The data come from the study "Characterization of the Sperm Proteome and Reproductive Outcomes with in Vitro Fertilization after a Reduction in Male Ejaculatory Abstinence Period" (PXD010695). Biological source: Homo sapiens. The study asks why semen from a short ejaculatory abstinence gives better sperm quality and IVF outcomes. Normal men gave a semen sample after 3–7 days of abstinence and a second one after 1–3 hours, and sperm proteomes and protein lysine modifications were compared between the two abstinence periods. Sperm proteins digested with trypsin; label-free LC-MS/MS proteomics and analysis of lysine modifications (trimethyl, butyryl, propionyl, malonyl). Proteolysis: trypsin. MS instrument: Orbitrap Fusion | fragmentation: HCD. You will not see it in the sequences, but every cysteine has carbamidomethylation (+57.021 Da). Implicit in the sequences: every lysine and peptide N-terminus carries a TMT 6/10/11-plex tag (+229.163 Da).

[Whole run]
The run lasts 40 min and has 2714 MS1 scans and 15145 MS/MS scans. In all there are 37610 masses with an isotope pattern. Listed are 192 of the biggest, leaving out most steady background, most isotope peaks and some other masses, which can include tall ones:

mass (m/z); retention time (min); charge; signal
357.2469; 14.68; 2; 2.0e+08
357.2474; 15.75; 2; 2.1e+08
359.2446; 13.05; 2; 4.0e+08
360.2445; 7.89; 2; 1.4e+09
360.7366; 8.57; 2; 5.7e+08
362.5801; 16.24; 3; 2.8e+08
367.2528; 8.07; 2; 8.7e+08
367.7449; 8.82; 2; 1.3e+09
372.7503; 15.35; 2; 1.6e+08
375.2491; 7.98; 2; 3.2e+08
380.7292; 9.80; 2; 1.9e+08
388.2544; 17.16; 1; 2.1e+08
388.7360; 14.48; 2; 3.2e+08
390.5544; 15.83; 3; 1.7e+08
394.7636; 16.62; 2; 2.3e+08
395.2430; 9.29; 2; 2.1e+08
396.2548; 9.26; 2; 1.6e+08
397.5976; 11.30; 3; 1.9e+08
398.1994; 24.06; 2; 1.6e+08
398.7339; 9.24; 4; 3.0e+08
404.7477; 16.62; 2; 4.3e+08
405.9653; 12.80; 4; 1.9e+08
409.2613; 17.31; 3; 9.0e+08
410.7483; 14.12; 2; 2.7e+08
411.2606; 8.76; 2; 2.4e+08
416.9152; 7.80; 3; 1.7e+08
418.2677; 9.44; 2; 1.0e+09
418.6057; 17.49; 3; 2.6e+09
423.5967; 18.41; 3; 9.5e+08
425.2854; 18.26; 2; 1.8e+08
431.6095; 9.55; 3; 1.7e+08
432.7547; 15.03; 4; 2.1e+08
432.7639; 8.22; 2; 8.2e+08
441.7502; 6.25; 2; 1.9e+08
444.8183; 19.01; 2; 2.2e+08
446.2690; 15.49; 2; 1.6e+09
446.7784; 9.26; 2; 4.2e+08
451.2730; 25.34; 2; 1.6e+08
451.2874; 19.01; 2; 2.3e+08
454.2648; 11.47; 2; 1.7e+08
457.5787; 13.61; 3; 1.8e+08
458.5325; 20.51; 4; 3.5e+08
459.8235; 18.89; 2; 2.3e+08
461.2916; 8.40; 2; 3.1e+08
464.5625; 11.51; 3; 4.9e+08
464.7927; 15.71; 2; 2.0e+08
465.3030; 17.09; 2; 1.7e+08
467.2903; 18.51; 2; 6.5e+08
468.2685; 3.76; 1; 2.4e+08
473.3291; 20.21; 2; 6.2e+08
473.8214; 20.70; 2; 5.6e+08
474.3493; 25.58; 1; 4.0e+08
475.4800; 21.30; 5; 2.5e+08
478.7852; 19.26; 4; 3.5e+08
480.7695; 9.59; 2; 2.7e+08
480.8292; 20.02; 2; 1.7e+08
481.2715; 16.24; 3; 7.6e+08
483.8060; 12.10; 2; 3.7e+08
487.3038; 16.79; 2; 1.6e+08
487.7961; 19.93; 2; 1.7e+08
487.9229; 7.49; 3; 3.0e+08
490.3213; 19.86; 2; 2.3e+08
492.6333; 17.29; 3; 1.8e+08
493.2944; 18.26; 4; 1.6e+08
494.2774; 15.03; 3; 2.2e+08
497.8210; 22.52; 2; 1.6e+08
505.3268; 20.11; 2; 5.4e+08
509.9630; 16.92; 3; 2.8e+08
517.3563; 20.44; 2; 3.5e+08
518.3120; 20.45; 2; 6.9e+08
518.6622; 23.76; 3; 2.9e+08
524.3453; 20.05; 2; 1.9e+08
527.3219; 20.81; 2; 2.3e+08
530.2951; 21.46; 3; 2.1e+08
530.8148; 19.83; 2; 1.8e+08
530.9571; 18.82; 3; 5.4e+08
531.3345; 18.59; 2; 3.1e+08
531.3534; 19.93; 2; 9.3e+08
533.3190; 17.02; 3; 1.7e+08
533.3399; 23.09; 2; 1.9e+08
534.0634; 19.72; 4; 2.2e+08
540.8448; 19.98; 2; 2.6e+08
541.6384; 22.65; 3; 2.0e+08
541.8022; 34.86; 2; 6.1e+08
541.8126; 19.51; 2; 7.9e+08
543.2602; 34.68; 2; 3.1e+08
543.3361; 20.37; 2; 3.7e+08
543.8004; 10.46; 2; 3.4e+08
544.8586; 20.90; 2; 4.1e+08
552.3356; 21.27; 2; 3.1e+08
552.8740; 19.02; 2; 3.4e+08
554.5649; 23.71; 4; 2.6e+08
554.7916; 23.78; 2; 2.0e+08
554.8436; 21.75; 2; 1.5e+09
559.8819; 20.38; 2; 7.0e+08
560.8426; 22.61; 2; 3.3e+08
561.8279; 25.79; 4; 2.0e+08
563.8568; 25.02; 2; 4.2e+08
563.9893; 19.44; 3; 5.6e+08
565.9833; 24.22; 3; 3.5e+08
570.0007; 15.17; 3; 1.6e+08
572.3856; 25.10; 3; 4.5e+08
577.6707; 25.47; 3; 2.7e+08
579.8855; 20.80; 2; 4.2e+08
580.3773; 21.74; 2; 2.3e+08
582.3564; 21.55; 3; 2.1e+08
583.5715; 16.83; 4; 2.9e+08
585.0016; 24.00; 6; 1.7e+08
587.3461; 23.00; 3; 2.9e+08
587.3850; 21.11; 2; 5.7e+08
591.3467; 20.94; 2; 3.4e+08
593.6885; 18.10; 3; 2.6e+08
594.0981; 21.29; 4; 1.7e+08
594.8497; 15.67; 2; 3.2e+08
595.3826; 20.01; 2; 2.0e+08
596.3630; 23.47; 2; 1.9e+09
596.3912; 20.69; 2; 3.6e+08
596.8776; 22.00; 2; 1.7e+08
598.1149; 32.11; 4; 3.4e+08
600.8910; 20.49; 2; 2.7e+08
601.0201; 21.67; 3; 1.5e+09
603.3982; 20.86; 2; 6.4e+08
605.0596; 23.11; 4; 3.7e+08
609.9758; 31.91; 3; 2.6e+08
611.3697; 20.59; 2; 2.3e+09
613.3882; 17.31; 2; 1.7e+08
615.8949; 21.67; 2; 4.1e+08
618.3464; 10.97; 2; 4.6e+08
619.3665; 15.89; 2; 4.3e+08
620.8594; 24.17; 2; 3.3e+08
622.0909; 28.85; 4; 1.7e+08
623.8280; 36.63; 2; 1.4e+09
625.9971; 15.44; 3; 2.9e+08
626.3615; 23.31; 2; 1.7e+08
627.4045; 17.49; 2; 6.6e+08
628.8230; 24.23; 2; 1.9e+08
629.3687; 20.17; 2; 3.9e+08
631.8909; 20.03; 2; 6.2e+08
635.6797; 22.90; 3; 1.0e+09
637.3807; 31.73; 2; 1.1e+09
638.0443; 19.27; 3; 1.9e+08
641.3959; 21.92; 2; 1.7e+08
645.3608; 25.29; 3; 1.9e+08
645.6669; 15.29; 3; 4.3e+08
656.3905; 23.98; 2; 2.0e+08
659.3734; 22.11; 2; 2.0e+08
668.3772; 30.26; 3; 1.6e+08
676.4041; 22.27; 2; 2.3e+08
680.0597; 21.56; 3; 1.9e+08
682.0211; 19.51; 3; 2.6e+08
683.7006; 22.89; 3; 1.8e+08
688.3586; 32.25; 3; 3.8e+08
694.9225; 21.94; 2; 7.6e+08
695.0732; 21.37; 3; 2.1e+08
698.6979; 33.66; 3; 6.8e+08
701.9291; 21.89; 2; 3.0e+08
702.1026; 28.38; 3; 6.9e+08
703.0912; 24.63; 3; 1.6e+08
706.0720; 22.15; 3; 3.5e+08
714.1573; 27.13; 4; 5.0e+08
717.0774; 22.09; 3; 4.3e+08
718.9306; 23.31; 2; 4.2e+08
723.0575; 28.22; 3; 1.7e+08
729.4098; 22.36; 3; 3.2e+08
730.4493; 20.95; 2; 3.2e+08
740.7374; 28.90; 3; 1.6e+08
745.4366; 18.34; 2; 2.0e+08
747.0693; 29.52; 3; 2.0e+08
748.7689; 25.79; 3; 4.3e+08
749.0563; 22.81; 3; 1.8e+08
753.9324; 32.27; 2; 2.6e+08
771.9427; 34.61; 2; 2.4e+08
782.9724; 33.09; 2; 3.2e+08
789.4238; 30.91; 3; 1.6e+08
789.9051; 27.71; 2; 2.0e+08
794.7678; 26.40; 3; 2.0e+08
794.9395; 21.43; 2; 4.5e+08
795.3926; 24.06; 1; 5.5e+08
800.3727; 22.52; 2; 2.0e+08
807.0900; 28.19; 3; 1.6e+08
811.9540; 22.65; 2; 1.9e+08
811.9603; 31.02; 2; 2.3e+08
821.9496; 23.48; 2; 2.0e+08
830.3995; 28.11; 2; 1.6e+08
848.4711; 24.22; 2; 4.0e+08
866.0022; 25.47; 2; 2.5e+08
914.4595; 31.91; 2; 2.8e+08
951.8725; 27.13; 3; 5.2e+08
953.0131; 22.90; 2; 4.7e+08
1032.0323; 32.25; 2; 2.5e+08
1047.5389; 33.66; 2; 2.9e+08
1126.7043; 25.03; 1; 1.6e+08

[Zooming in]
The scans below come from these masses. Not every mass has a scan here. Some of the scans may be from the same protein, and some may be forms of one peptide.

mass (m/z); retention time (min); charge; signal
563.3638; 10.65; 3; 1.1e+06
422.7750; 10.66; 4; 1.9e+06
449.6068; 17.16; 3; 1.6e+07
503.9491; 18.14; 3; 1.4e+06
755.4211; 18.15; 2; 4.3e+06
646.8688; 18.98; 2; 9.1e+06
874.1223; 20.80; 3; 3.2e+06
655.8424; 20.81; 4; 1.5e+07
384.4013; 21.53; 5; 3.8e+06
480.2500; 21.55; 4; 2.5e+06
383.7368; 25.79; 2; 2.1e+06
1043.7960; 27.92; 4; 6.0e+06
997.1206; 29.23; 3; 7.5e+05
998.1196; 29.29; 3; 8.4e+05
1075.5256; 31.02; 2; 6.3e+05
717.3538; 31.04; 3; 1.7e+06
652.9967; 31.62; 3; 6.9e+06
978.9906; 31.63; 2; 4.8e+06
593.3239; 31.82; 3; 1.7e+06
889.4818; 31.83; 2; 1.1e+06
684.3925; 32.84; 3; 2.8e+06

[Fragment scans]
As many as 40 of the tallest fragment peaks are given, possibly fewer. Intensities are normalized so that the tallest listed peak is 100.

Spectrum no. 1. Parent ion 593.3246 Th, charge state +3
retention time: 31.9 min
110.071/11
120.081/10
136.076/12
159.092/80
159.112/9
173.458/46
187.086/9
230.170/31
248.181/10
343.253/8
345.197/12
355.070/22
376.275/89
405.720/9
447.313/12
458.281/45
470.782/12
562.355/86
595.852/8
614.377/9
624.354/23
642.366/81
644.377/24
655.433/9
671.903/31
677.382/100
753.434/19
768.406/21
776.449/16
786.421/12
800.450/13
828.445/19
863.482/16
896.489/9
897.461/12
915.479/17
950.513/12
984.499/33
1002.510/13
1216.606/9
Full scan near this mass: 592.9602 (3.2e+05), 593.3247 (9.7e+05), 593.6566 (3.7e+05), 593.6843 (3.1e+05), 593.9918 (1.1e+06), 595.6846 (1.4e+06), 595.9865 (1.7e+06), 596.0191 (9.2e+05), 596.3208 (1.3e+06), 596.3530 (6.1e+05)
What each peak is: 159.092 W immonium; 230.170 intact tag; 345.197 b1; 376.275 y1; 458.281 b2; 562.355 y2; 624.354 b4-H2O; 642.366 b4; 677.382 y3; 776.449 y4; 800.450 a5; 828.445 b5; 863.482 y5; 897.461 b6-H2O; 915.479 b6; 950.513 y6; 984.499 b7-H2O; 1002.510 b7; 1216.606 b9
Best hit: DLPSWSSVDWK 99%
Source protein: F-box only protein 4 (FBXO4, Q9UKT5)

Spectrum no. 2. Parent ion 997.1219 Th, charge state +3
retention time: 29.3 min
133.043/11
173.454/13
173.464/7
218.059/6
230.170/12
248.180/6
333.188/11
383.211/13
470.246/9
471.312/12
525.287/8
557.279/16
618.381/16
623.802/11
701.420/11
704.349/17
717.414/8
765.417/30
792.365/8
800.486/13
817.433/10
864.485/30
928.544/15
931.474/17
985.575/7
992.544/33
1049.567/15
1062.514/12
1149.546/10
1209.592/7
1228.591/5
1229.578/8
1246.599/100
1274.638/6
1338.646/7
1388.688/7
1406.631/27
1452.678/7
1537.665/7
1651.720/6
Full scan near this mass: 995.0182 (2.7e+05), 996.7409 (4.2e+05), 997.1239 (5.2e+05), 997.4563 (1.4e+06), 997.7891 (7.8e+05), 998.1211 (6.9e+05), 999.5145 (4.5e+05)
What each peak is: 133.043 C(cam) immonium; 218.059 internal GC; 230.170 intact tag; 333.188 y3; 470.246 y4; 471.312 b2; 557.279 y5; 618.381 b3; 623.802 y11^2; 701.420 b4-CH4SO; 704.349 y6; 765.417 b4; 800.486 b5-CH4SO; 817.433 y7; 864.485 b5; 928.544 b6-CH4SO; 931.474 y8; 992.544 b6; 1049.567 b7; 1062.514 y9; 1149.546 y10; 1209.592 b8; 1228.591 y11-H2O; 1229.578 y11-NH3; 1246.599 y11; 1274.638 b9-CH4SO; 1338.646 b9; 1388.688 b10-CH4SO; 1406.631 y12; 1452.678 b10; 1537.665 y13; 1651.720 y14
Best hit: LQFM[Oxidation]VQGCENMCPSMNLFSHGTR 99%
Source protein: Acrosomal protein SP-10 (ACRV1, P26436)

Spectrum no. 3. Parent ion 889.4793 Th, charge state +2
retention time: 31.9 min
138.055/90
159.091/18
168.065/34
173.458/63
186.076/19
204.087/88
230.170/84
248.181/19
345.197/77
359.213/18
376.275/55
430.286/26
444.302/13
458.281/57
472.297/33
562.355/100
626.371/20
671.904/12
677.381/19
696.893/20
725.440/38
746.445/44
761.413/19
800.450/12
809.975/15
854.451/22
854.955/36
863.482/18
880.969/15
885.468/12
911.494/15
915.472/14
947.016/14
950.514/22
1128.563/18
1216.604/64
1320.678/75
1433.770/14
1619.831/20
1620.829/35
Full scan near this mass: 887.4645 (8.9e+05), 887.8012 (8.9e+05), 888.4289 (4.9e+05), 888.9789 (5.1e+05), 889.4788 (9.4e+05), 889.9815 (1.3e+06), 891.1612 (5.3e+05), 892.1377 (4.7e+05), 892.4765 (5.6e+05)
The same neutral mass as scan 1, at another charge and at about the same time. Shared peaks include that scan's b2, b6, b9, y1, y2, y3, y5 and y6.
What each peak is: 159.091 W immonium; 230.170 intact tag; 345.197 b1; 376.275 y1; 430.286 a2; 458.281 b2; 562.355 y2; 677.381 y3; 863.482 y5; 880.969 precursor-NH3^2; 915.472 b6; 950.514 y6; 1216.604 b9; 1320.678 y9; 1433.770 y10
Best hit: DLPSWSSVDWK 99%
Source protein: F-box only protein 4 (FBXO4, Q9UKT5)

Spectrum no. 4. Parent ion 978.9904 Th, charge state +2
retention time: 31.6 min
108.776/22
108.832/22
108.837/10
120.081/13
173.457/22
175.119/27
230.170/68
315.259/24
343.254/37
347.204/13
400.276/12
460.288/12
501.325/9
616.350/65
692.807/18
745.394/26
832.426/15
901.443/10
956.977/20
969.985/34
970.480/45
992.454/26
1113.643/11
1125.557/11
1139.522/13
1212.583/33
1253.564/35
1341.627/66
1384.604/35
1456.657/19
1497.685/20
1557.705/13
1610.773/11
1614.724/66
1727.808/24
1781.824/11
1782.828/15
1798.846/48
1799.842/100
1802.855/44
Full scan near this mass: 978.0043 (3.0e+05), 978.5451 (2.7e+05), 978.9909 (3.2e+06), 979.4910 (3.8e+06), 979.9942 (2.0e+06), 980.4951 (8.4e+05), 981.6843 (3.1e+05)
What each peak is: 120.081 F immonium; 175.119 y1; 230.170 intact tag; 315.259 a1; 343.254 b1; 347.204 y3; 400.276 b2; 460.288 y4; 501.325 b3; 616.350 b4; 745.394 b5; 832.426 b6; 969.985 precursor-H2O^2; 970.480 precursor-NH3^2; 992.454 b7; 1125.557 y9; 1139.522 b8; 1212.583 y10; 1253.564 b9; 1341.627 y11; 1384.604 b10; 1456.657 y12; 1497.685 b11; 1557.705 y13; 1610.773 b12; 1614.724 y14
Best hit: LGTDESCFNMILATR 99%
Source protein: Annexin A7 (ANXA7, P20073)

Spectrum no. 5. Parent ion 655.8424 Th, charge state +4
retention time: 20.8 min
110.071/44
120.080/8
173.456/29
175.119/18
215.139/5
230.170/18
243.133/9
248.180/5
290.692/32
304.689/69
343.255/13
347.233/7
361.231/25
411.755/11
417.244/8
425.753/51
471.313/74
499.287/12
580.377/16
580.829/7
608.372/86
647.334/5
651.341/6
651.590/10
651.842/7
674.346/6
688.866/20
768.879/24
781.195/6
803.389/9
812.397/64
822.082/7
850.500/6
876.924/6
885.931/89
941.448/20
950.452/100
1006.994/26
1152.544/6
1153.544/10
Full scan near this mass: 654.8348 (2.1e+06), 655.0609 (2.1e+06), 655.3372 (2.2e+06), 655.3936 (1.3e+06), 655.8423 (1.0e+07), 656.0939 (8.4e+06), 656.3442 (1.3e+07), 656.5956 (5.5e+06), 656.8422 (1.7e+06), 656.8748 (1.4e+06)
What each peak is: 110.071 H immonium; 120.080 F immonium; 175.119 y1; 215.139 internal LE-CO; 230.170 intact tag; 243.133 internal LE; 304.689 b3^2; 343.255 b1; 361.231 b4^2; 417.244 y3; 425.753 b5^2; 471.313 b2; 499.287 b6^2; 580.377 a3; 580.829 y7^2; 608.372 b3; 651.341 precursor-H2O^4; 651.590 precursor-NH3^4; 651.842 precursor-NH3^4 13C; 674.346 y5; 688.866 y9^2; 768.879 y10^2; 803.389 y6; 812.397 y11^2; 850.500 b5; 876.924 y12-H2O^2; 885.931 y12^2; 941.448 y13-H2O^2; 950.452 y13^2; 1006.994 y14^2
Best hit: IQHLEFSCSEKEQEIER 99%
Source protein: Voltage-gated hydrogen channel 1 (HVCN1, Q96D96)

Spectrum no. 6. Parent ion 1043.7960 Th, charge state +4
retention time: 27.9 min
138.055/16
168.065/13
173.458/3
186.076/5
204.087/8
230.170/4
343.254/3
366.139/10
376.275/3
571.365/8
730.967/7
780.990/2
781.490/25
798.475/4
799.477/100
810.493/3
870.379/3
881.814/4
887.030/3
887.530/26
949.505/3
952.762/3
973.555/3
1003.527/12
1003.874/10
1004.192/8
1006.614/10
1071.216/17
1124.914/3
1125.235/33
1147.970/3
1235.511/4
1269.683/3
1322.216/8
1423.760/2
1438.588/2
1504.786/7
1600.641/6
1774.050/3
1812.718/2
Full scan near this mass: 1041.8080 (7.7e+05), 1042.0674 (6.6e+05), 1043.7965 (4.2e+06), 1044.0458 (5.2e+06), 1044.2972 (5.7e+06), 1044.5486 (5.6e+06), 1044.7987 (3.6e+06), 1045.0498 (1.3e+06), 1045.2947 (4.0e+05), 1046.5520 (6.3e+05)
What each peak is: nothing assigned
Best hit: unidentified

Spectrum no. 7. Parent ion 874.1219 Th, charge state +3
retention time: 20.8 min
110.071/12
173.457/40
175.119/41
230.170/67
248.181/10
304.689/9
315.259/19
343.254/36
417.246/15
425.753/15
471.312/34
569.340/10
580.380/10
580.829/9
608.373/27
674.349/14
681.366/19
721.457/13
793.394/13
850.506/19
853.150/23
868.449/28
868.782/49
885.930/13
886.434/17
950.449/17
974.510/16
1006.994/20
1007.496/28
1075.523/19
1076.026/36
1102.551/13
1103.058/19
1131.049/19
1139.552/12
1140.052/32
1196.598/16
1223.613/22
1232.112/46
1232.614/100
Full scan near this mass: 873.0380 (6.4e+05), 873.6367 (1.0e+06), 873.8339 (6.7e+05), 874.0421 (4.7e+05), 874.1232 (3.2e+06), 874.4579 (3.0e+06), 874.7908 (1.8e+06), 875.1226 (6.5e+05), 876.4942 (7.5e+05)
Same neutral mass as scan 5, in a different charge state and at about the same time. Shared peaks include that scan's b5^2, y1, y3, y5, y7^2, y12^2, y13^2 and y14^2.
What each peak is: 110.071 H immonium; 175.119 y1; 230.170 intact tag; 304.689 b3^2; 315.259 a1; 343.254 b1; 417.246 y3; 425.753 b5^2; 471.312 b2; 580.380 a3; 580.829 y7^2; 608.373 b3; 674.349 y5; 721.457 b4; 850.506 b5; 868.449 precursor-NH3^3; 868.782 precursor-NH3^3 13C; 885.930 y12^2; 886.434 y12^2 13C; 950.449 y13^2; 1006.994 y14^2; 1007.496 y14^2 13C; 1075.523 y15^2; 1076.026 y15^2 13C; 1102.551 b14^2; 1103.058 b14^2 13C; 1131.049 y16-NH3^2; 1139.552 y16^2; 1223.613 b16^2
Best hit: IQHLEFSCSEKEQEIER 99%
Source protein: Voltage-gated hydrogen channel 1 (HVCN1, Q96D96)

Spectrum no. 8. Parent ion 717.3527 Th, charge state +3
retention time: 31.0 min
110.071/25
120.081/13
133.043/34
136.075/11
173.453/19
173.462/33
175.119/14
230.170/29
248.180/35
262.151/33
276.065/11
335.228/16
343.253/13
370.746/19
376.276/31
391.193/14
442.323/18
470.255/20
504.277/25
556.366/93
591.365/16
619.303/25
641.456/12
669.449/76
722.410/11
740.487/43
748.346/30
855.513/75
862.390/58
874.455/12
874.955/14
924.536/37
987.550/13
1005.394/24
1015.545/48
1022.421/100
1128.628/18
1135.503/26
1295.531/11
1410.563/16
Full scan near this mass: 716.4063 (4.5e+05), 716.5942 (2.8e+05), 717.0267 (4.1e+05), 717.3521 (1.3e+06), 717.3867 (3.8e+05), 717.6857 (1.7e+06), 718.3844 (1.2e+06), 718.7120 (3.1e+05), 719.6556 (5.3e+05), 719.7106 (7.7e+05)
What each peak is: 133.043 C(cam) immonium; 175.119 y1; 230.170 intact tag; 262.151 y2; 276.065 internal DC; 343.253 b1; 391.193 y3; 442.323 b2; 504.277 y4; 556.366 b3; 619.303 y5; 641.456 a4; 669.449 b4; 740.487 b5; 748.346 y6; 855.513 b6; 862.390 y7; 987.550 a7; 1005.394 y8-NH3; 1015.545 b7; 1022.421 y8; 1128.628 b8; 1135.503 y9; 1295.531 y10; 1410.563 y11
Best hit: LVNLADCLCNEDLESR 99%
Source protein: E3 ubiquitin-protein ligase listerin (LTN1, O94822)

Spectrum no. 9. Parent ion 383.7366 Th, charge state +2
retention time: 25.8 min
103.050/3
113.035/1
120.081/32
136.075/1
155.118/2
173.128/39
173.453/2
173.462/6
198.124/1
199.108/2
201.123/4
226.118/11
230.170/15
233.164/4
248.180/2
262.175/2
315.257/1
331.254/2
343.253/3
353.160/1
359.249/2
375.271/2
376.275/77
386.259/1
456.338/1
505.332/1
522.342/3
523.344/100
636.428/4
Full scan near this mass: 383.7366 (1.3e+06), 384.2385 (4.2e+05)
What each peak is: nothing assigned
Best hit: no reliable match

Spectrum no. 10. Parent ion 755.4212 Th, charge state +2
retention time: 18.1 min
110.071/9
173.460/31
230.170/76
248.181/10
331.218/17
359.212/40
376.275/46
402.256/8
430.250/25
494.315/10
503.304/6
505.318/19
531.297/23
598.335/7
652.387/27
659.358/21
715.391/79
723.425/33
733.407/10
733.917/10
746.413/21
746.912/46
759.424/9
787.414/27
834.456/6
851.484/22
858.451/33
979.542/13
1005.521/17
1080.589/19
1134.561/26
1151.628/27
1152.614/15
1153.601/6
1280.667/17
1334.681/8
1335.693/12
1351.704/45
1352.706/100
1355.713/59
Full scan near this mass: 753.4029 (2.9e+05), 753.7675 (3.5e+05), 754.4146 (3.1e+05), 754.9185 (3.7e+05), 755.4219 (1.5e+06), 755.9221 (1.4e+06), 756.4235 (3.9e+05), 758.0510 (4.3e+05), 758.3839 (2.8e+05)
What each peak is: 230.170 intact tag; 331.218 a1; 359.212 b1; 376.275 y1; 402.256 a2; 430.250 b2; 503.304 a3; 505.318 y2; 531.297 b3; 652.387 y3; 659.358 b4; 723.425 y4; 746.413 precursor-H2O^2; 746.912 precursor-NH3^2; 759.424 a5; 787.414 b5; 834.456 y5-NH3; 851.484 y5; 858.451 b6; 979.542 y6; 1005.521 b7; 1080.589 y7; 1134.561 b8; 1151.628 y8
Best hit: EATQQAFEK 99%
Source protein: E3 ubiquitin-protein ligase listerin (LTN1, O94822)

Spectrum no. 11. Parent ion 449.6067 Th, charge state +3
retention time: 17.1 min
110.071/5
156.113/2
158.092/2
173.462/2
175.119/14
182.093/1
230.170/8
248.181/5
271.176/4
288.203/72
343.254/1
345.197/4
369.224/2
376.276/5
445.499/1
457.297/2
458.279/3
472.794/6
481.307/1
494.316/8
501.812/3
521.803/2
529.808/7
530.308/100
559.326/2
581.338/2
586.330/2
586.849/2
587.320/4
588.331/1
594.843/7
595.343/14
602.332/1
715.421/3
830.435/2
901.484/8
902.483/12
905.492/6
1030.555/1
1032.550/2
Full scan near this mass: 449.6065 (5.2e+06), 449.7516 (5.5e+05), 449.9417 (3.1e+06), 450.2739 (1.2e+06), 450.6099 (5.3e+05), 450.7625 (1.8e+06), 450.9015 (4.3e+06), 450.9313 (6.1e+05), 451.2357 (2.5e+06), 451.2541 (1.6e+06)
What each peak is: 158.092 y1-NH3; 175.119 y1; 230.170 intact tag; 271.176 y2-NH3; 288.203 y2; 345.197 b1; 458.279 b2; 472.794 b4^2; 501.812 y6^2; 530.308 b5^2; 559.326 a3; 586.849 b6^2; 587.320 b3; 602.332 internal EKD; 715.421 internal LEKD
Best hit: DLEKDIR 95%
Source protein: Annexin A7 (ANXA7, P20073)

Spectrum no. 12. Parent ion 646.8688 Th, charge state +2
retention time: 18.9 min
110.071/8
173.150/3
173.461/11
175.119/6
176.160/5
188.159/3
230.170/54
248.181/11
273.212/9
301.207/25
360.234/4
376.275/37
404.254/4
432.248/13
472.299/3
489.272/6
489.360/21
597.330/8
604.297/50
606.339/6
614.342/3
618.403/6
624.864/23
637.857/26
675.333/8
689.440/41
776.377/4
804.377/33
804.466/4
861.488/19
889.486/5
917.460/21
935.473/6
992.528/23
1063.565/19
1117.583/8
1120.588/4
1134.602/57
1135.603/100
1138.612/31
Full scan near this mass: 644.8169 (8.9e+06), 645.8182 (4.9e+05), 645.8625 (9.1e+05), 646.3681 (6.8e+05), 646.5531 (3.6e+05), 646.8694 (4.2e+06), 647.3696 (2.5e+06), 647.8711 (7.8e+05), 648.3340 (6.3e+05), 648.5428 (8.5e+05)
What each peak is: 230.170 intact tag; 273.212 a1; 301.207 b1; 376.275 y1; 404.254 a2; 432.248 b2; 489.272 b3; 489.360 y2; 604.297 b4; 618.403 y3; 637.857 precursor-H2O^2; 675.333 b5; 689.440 y4; 776.377 a6; 804.377 b6; 804.466 y5; 861.488 y6; 917.460 b7; 992.528 y7
Best hit: AMGDAEIK 99%
Source protein: Coatomer subunit beta' (COPB2, P35606)

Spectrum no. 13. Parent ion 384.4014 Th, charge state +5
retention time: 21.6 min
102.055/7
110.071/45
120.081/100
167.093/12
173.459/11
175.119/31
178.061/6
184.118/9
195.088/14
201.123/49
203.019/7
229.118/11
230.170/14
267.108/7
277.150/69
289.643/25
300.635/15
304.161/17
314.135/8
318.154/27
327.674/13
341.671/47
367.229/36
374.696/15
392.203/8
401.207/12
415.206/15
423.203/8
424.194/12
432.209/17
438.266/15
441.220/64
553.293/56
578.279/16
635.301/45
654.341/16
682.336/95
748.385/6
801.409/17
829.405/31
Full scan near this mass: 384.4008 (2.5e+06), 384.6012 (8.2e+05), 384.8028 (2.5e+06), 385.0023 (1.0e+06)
What each peak is: 102.055 E immonium; 110.071 H immonium; 120.081 F immonium; 167.093 internal GH-CO; 175.119 y1; 184.118 b1^2; 195.088 internal GH; 201.123 internal LD-CO; 229.118 internal LD; 230.170 intact tag; 267.108 internal HE; 277.150 b3^2; 289.643 y4^2; 304.161 y2; 318.154 y5^2; 341.671 b4^2; 367.229 b1; 374.696 y6^2; 415.206 b5^2; 424.194 y3-NH3; 432.209 y7^2; 438.266 b2; 441.220 y3; 553.293 b3; 578.279 y4; 635.301 y5; 654.341 a4; 682.336 b4; 748.385 y6; 801.409 a5; 829.405 b5
Best hit: HADEFLLDLGHHER 99%
Source protein: Alpha-(1,6)-fucosyltransferase (FUT8, Q9BYC5)

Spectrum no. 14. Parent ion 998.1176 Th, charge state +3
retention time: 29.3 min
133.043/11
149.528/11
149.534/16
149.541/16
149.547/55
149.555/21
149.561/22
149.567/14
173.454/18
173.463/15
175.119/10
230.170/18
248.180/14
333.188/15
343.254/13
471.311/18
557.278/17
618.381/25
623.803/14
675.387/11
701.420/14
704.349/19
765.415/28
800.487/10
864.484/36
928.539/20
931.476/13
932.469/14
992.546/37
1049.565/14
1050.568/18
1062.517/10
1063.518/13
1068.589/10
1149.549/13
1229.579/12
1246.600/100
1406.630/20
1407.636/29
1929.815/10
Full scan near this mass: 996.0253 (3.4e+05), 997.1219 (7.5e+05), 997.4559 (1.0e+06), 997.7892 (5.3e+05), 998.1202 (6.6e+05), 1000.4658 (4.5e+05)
What each peak is: 133.043 C(cam) immonium; 175.119 y1; 230.170 intact tag; 333.188 y3; 343.254 b1; 471.311 b2; 557.278 y5; 618.381 b3; 623.803 y11^2; 701.420 b4-CH4SO; 704.349 y6; 765.415 b4; 800.487 b5-CH4SO; 864.484 b5; 928.539 b6-CH4SO; 931.476 y8; 992.546 b6; 1049.565 b7; 1050.568 b7 13C; 1062.517 y9; 1063.518 y9 13C; 1149.549 y10; 1229.579 y11-NH3; 1246.600 y11; 1406.630 y12; 1407.636 y12 13C
Best hit: LQFM[Oxidation]VQGCEN[Deamidated]MCPSMNLFSHGTR as its M+2 isotope 75% / LQFM[Oxidation]VQGCENMCPSMNLFSHGTR as its M+3 isotope 15%
Source protein: Acrosomal protein SP-10 (ACRV1, P26436)

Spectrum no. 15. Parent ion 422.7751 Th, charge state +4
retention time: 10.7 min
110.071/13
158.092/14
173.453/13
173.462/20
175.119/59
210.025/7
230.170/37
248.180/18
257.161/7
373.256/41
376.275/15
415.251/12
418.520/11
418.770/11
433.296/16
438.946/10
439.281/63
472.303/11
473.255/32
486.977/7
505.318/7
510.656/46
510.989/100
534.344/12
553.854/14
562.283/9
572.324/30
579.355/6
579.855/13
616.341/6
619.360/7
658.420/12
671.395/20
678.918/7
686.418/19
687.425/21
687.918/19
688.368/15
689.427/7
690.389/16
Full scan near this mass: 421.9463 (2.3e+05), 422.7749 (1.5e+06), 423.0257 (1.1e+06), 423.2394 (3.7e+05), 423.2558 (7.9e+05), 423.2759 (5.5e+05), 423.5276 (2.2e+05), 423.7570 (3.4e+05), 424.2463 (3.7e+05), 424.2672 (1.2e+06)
What each peak is: 158.092 y1-NH3; 175.119 y1; 230.170 intact tag; 257.161 y2-NH3; 373.256 y3; 418.520 precursor-NH3^4; 418.770 precursor-NH3^4 13C; 439.281 b5^3; 472.303 b6^3; 616.341 y5; 658.420 b5^2
Best hit: KKQQDVVR 95%
Source protein: SH3 domain-binding glutamic acid-rich-like protein 2 (SH3BGRL2, Q9UJC5)

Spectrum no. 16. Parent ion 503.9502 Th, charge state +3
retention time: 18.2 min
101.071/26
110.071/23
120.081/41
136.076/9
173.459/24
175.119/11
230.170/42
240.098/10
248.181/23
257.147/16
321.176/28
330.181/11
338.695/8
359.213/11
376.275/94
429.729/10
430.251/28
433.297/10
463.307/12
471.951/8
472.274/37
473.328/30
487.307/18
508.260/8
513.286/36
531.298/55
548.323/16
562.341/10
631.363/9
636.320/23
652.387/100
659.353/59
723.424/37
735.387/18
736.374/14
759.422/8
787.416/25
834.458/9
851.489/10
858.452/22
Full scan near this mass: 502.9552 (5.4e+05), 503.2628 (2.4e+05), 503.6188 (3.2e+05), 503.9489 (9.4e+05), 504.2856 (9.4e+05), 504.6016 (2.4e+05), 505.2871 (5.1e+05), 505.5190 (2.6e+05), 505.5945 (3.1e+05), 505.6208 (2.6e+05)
The same neutral mass as scan 10, at another charge and at about the same time. The peaks in common include scan 10's b3, b4, b5, b6, y1, y3, y4 and y5.
What each peak is: 101.071 Q immonium; 120.081 F immonium; 230.170 intact tag; 359.213 b1; 376.275 y1; 430.251 b2; 487.307 y2-H2O; 513.286 b3-H2O; 531.298 b3; 631.363 a4; 652.387 y3; 659.353 b4; 723.424 y4; 759.422 a5; 787.416 b5; 834.458 y5-NH3; 851.489 y5; 858.452 b6
Best hit: EATQQAFEK 99%
Source protein: E3 ubiquitin-protein ligase listerin (LTN1, O94822)

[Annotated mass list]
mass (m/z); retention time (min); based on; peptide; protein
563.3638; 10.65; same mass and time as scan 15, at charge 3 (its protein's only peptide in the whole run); KKQQDVVR; SH3BGRL2 (rests on one peptide)
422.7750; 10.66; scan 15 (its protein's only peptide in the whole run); KKQQDVVR; SH3BGRL2 (rests on one peptide)
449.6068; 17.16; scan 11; DLEKDIR; ANXA7
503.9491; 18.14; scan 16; EATQQAFEK; LTN1
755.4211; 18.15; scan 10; EATQQAFEK; LTN1
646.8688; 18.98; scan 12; AMGDAEIK; COPB2
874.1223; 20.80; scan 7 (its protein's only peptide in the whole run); IQHLEFSCSEKEQEIER; HVCN1 (rests on one peptide)
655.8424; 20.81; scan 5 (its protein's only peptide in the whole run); IQHLEFSCSEKEQEIER; HVCN1 (rests on one peptide)
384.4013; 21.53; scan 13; HADEFLLDLGHHER; FUT8
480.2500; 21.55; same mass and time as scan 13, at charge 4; HADEFLLDLGHHER; FUT8
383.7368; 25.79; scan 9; unassigned; -
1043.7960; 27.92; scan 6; unassigned; -
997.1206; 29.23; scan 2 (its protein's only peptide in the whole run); LQFM[Oxidation]VQGCENMCPSMNLFSHGTR; ACRV1 (rests on one peptide)
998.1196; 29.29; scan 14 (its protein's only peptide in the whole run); LQFM[Oxidation]VQGCEN[Deamidated]MCPSMNLFSHGTR as its M+2 isotope (uncertain); ACRV1 (rests on one peptide)
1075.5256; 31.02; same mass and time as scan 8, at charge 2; LVNLADCLCNEDLESR; LTN1
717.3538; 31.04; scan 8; LVNLADCLCNEDLESR; LTN1
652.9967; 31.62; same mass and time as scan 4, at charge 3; LGTDESCFNMILATR; ANXA7
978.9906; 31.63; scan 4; LGTDESCFNMILATR; ANXA7
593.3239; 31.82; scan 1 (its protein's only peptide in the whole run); DLPSWSSVDWK; FBXO4 (rests on one peptide)
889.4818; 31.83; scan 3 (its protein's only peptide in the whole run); DLPSWSSVDWK; FBXO4 (rests on one peptide)
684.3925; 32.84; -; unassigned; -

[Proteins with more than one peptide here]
- Scans 4 and 11: 2 peptides of Annexin A7 (ANXA7, P20073). These scans cover residues 306-312 and 357-371 of its 488 residues.
- Scans 8, 10 and 16: 2 peptides of E3 ubiquitin-protein ligase listerin (LTN1, O94822). These scans cover residues 123-131 and 745-760 of its 1766 residues.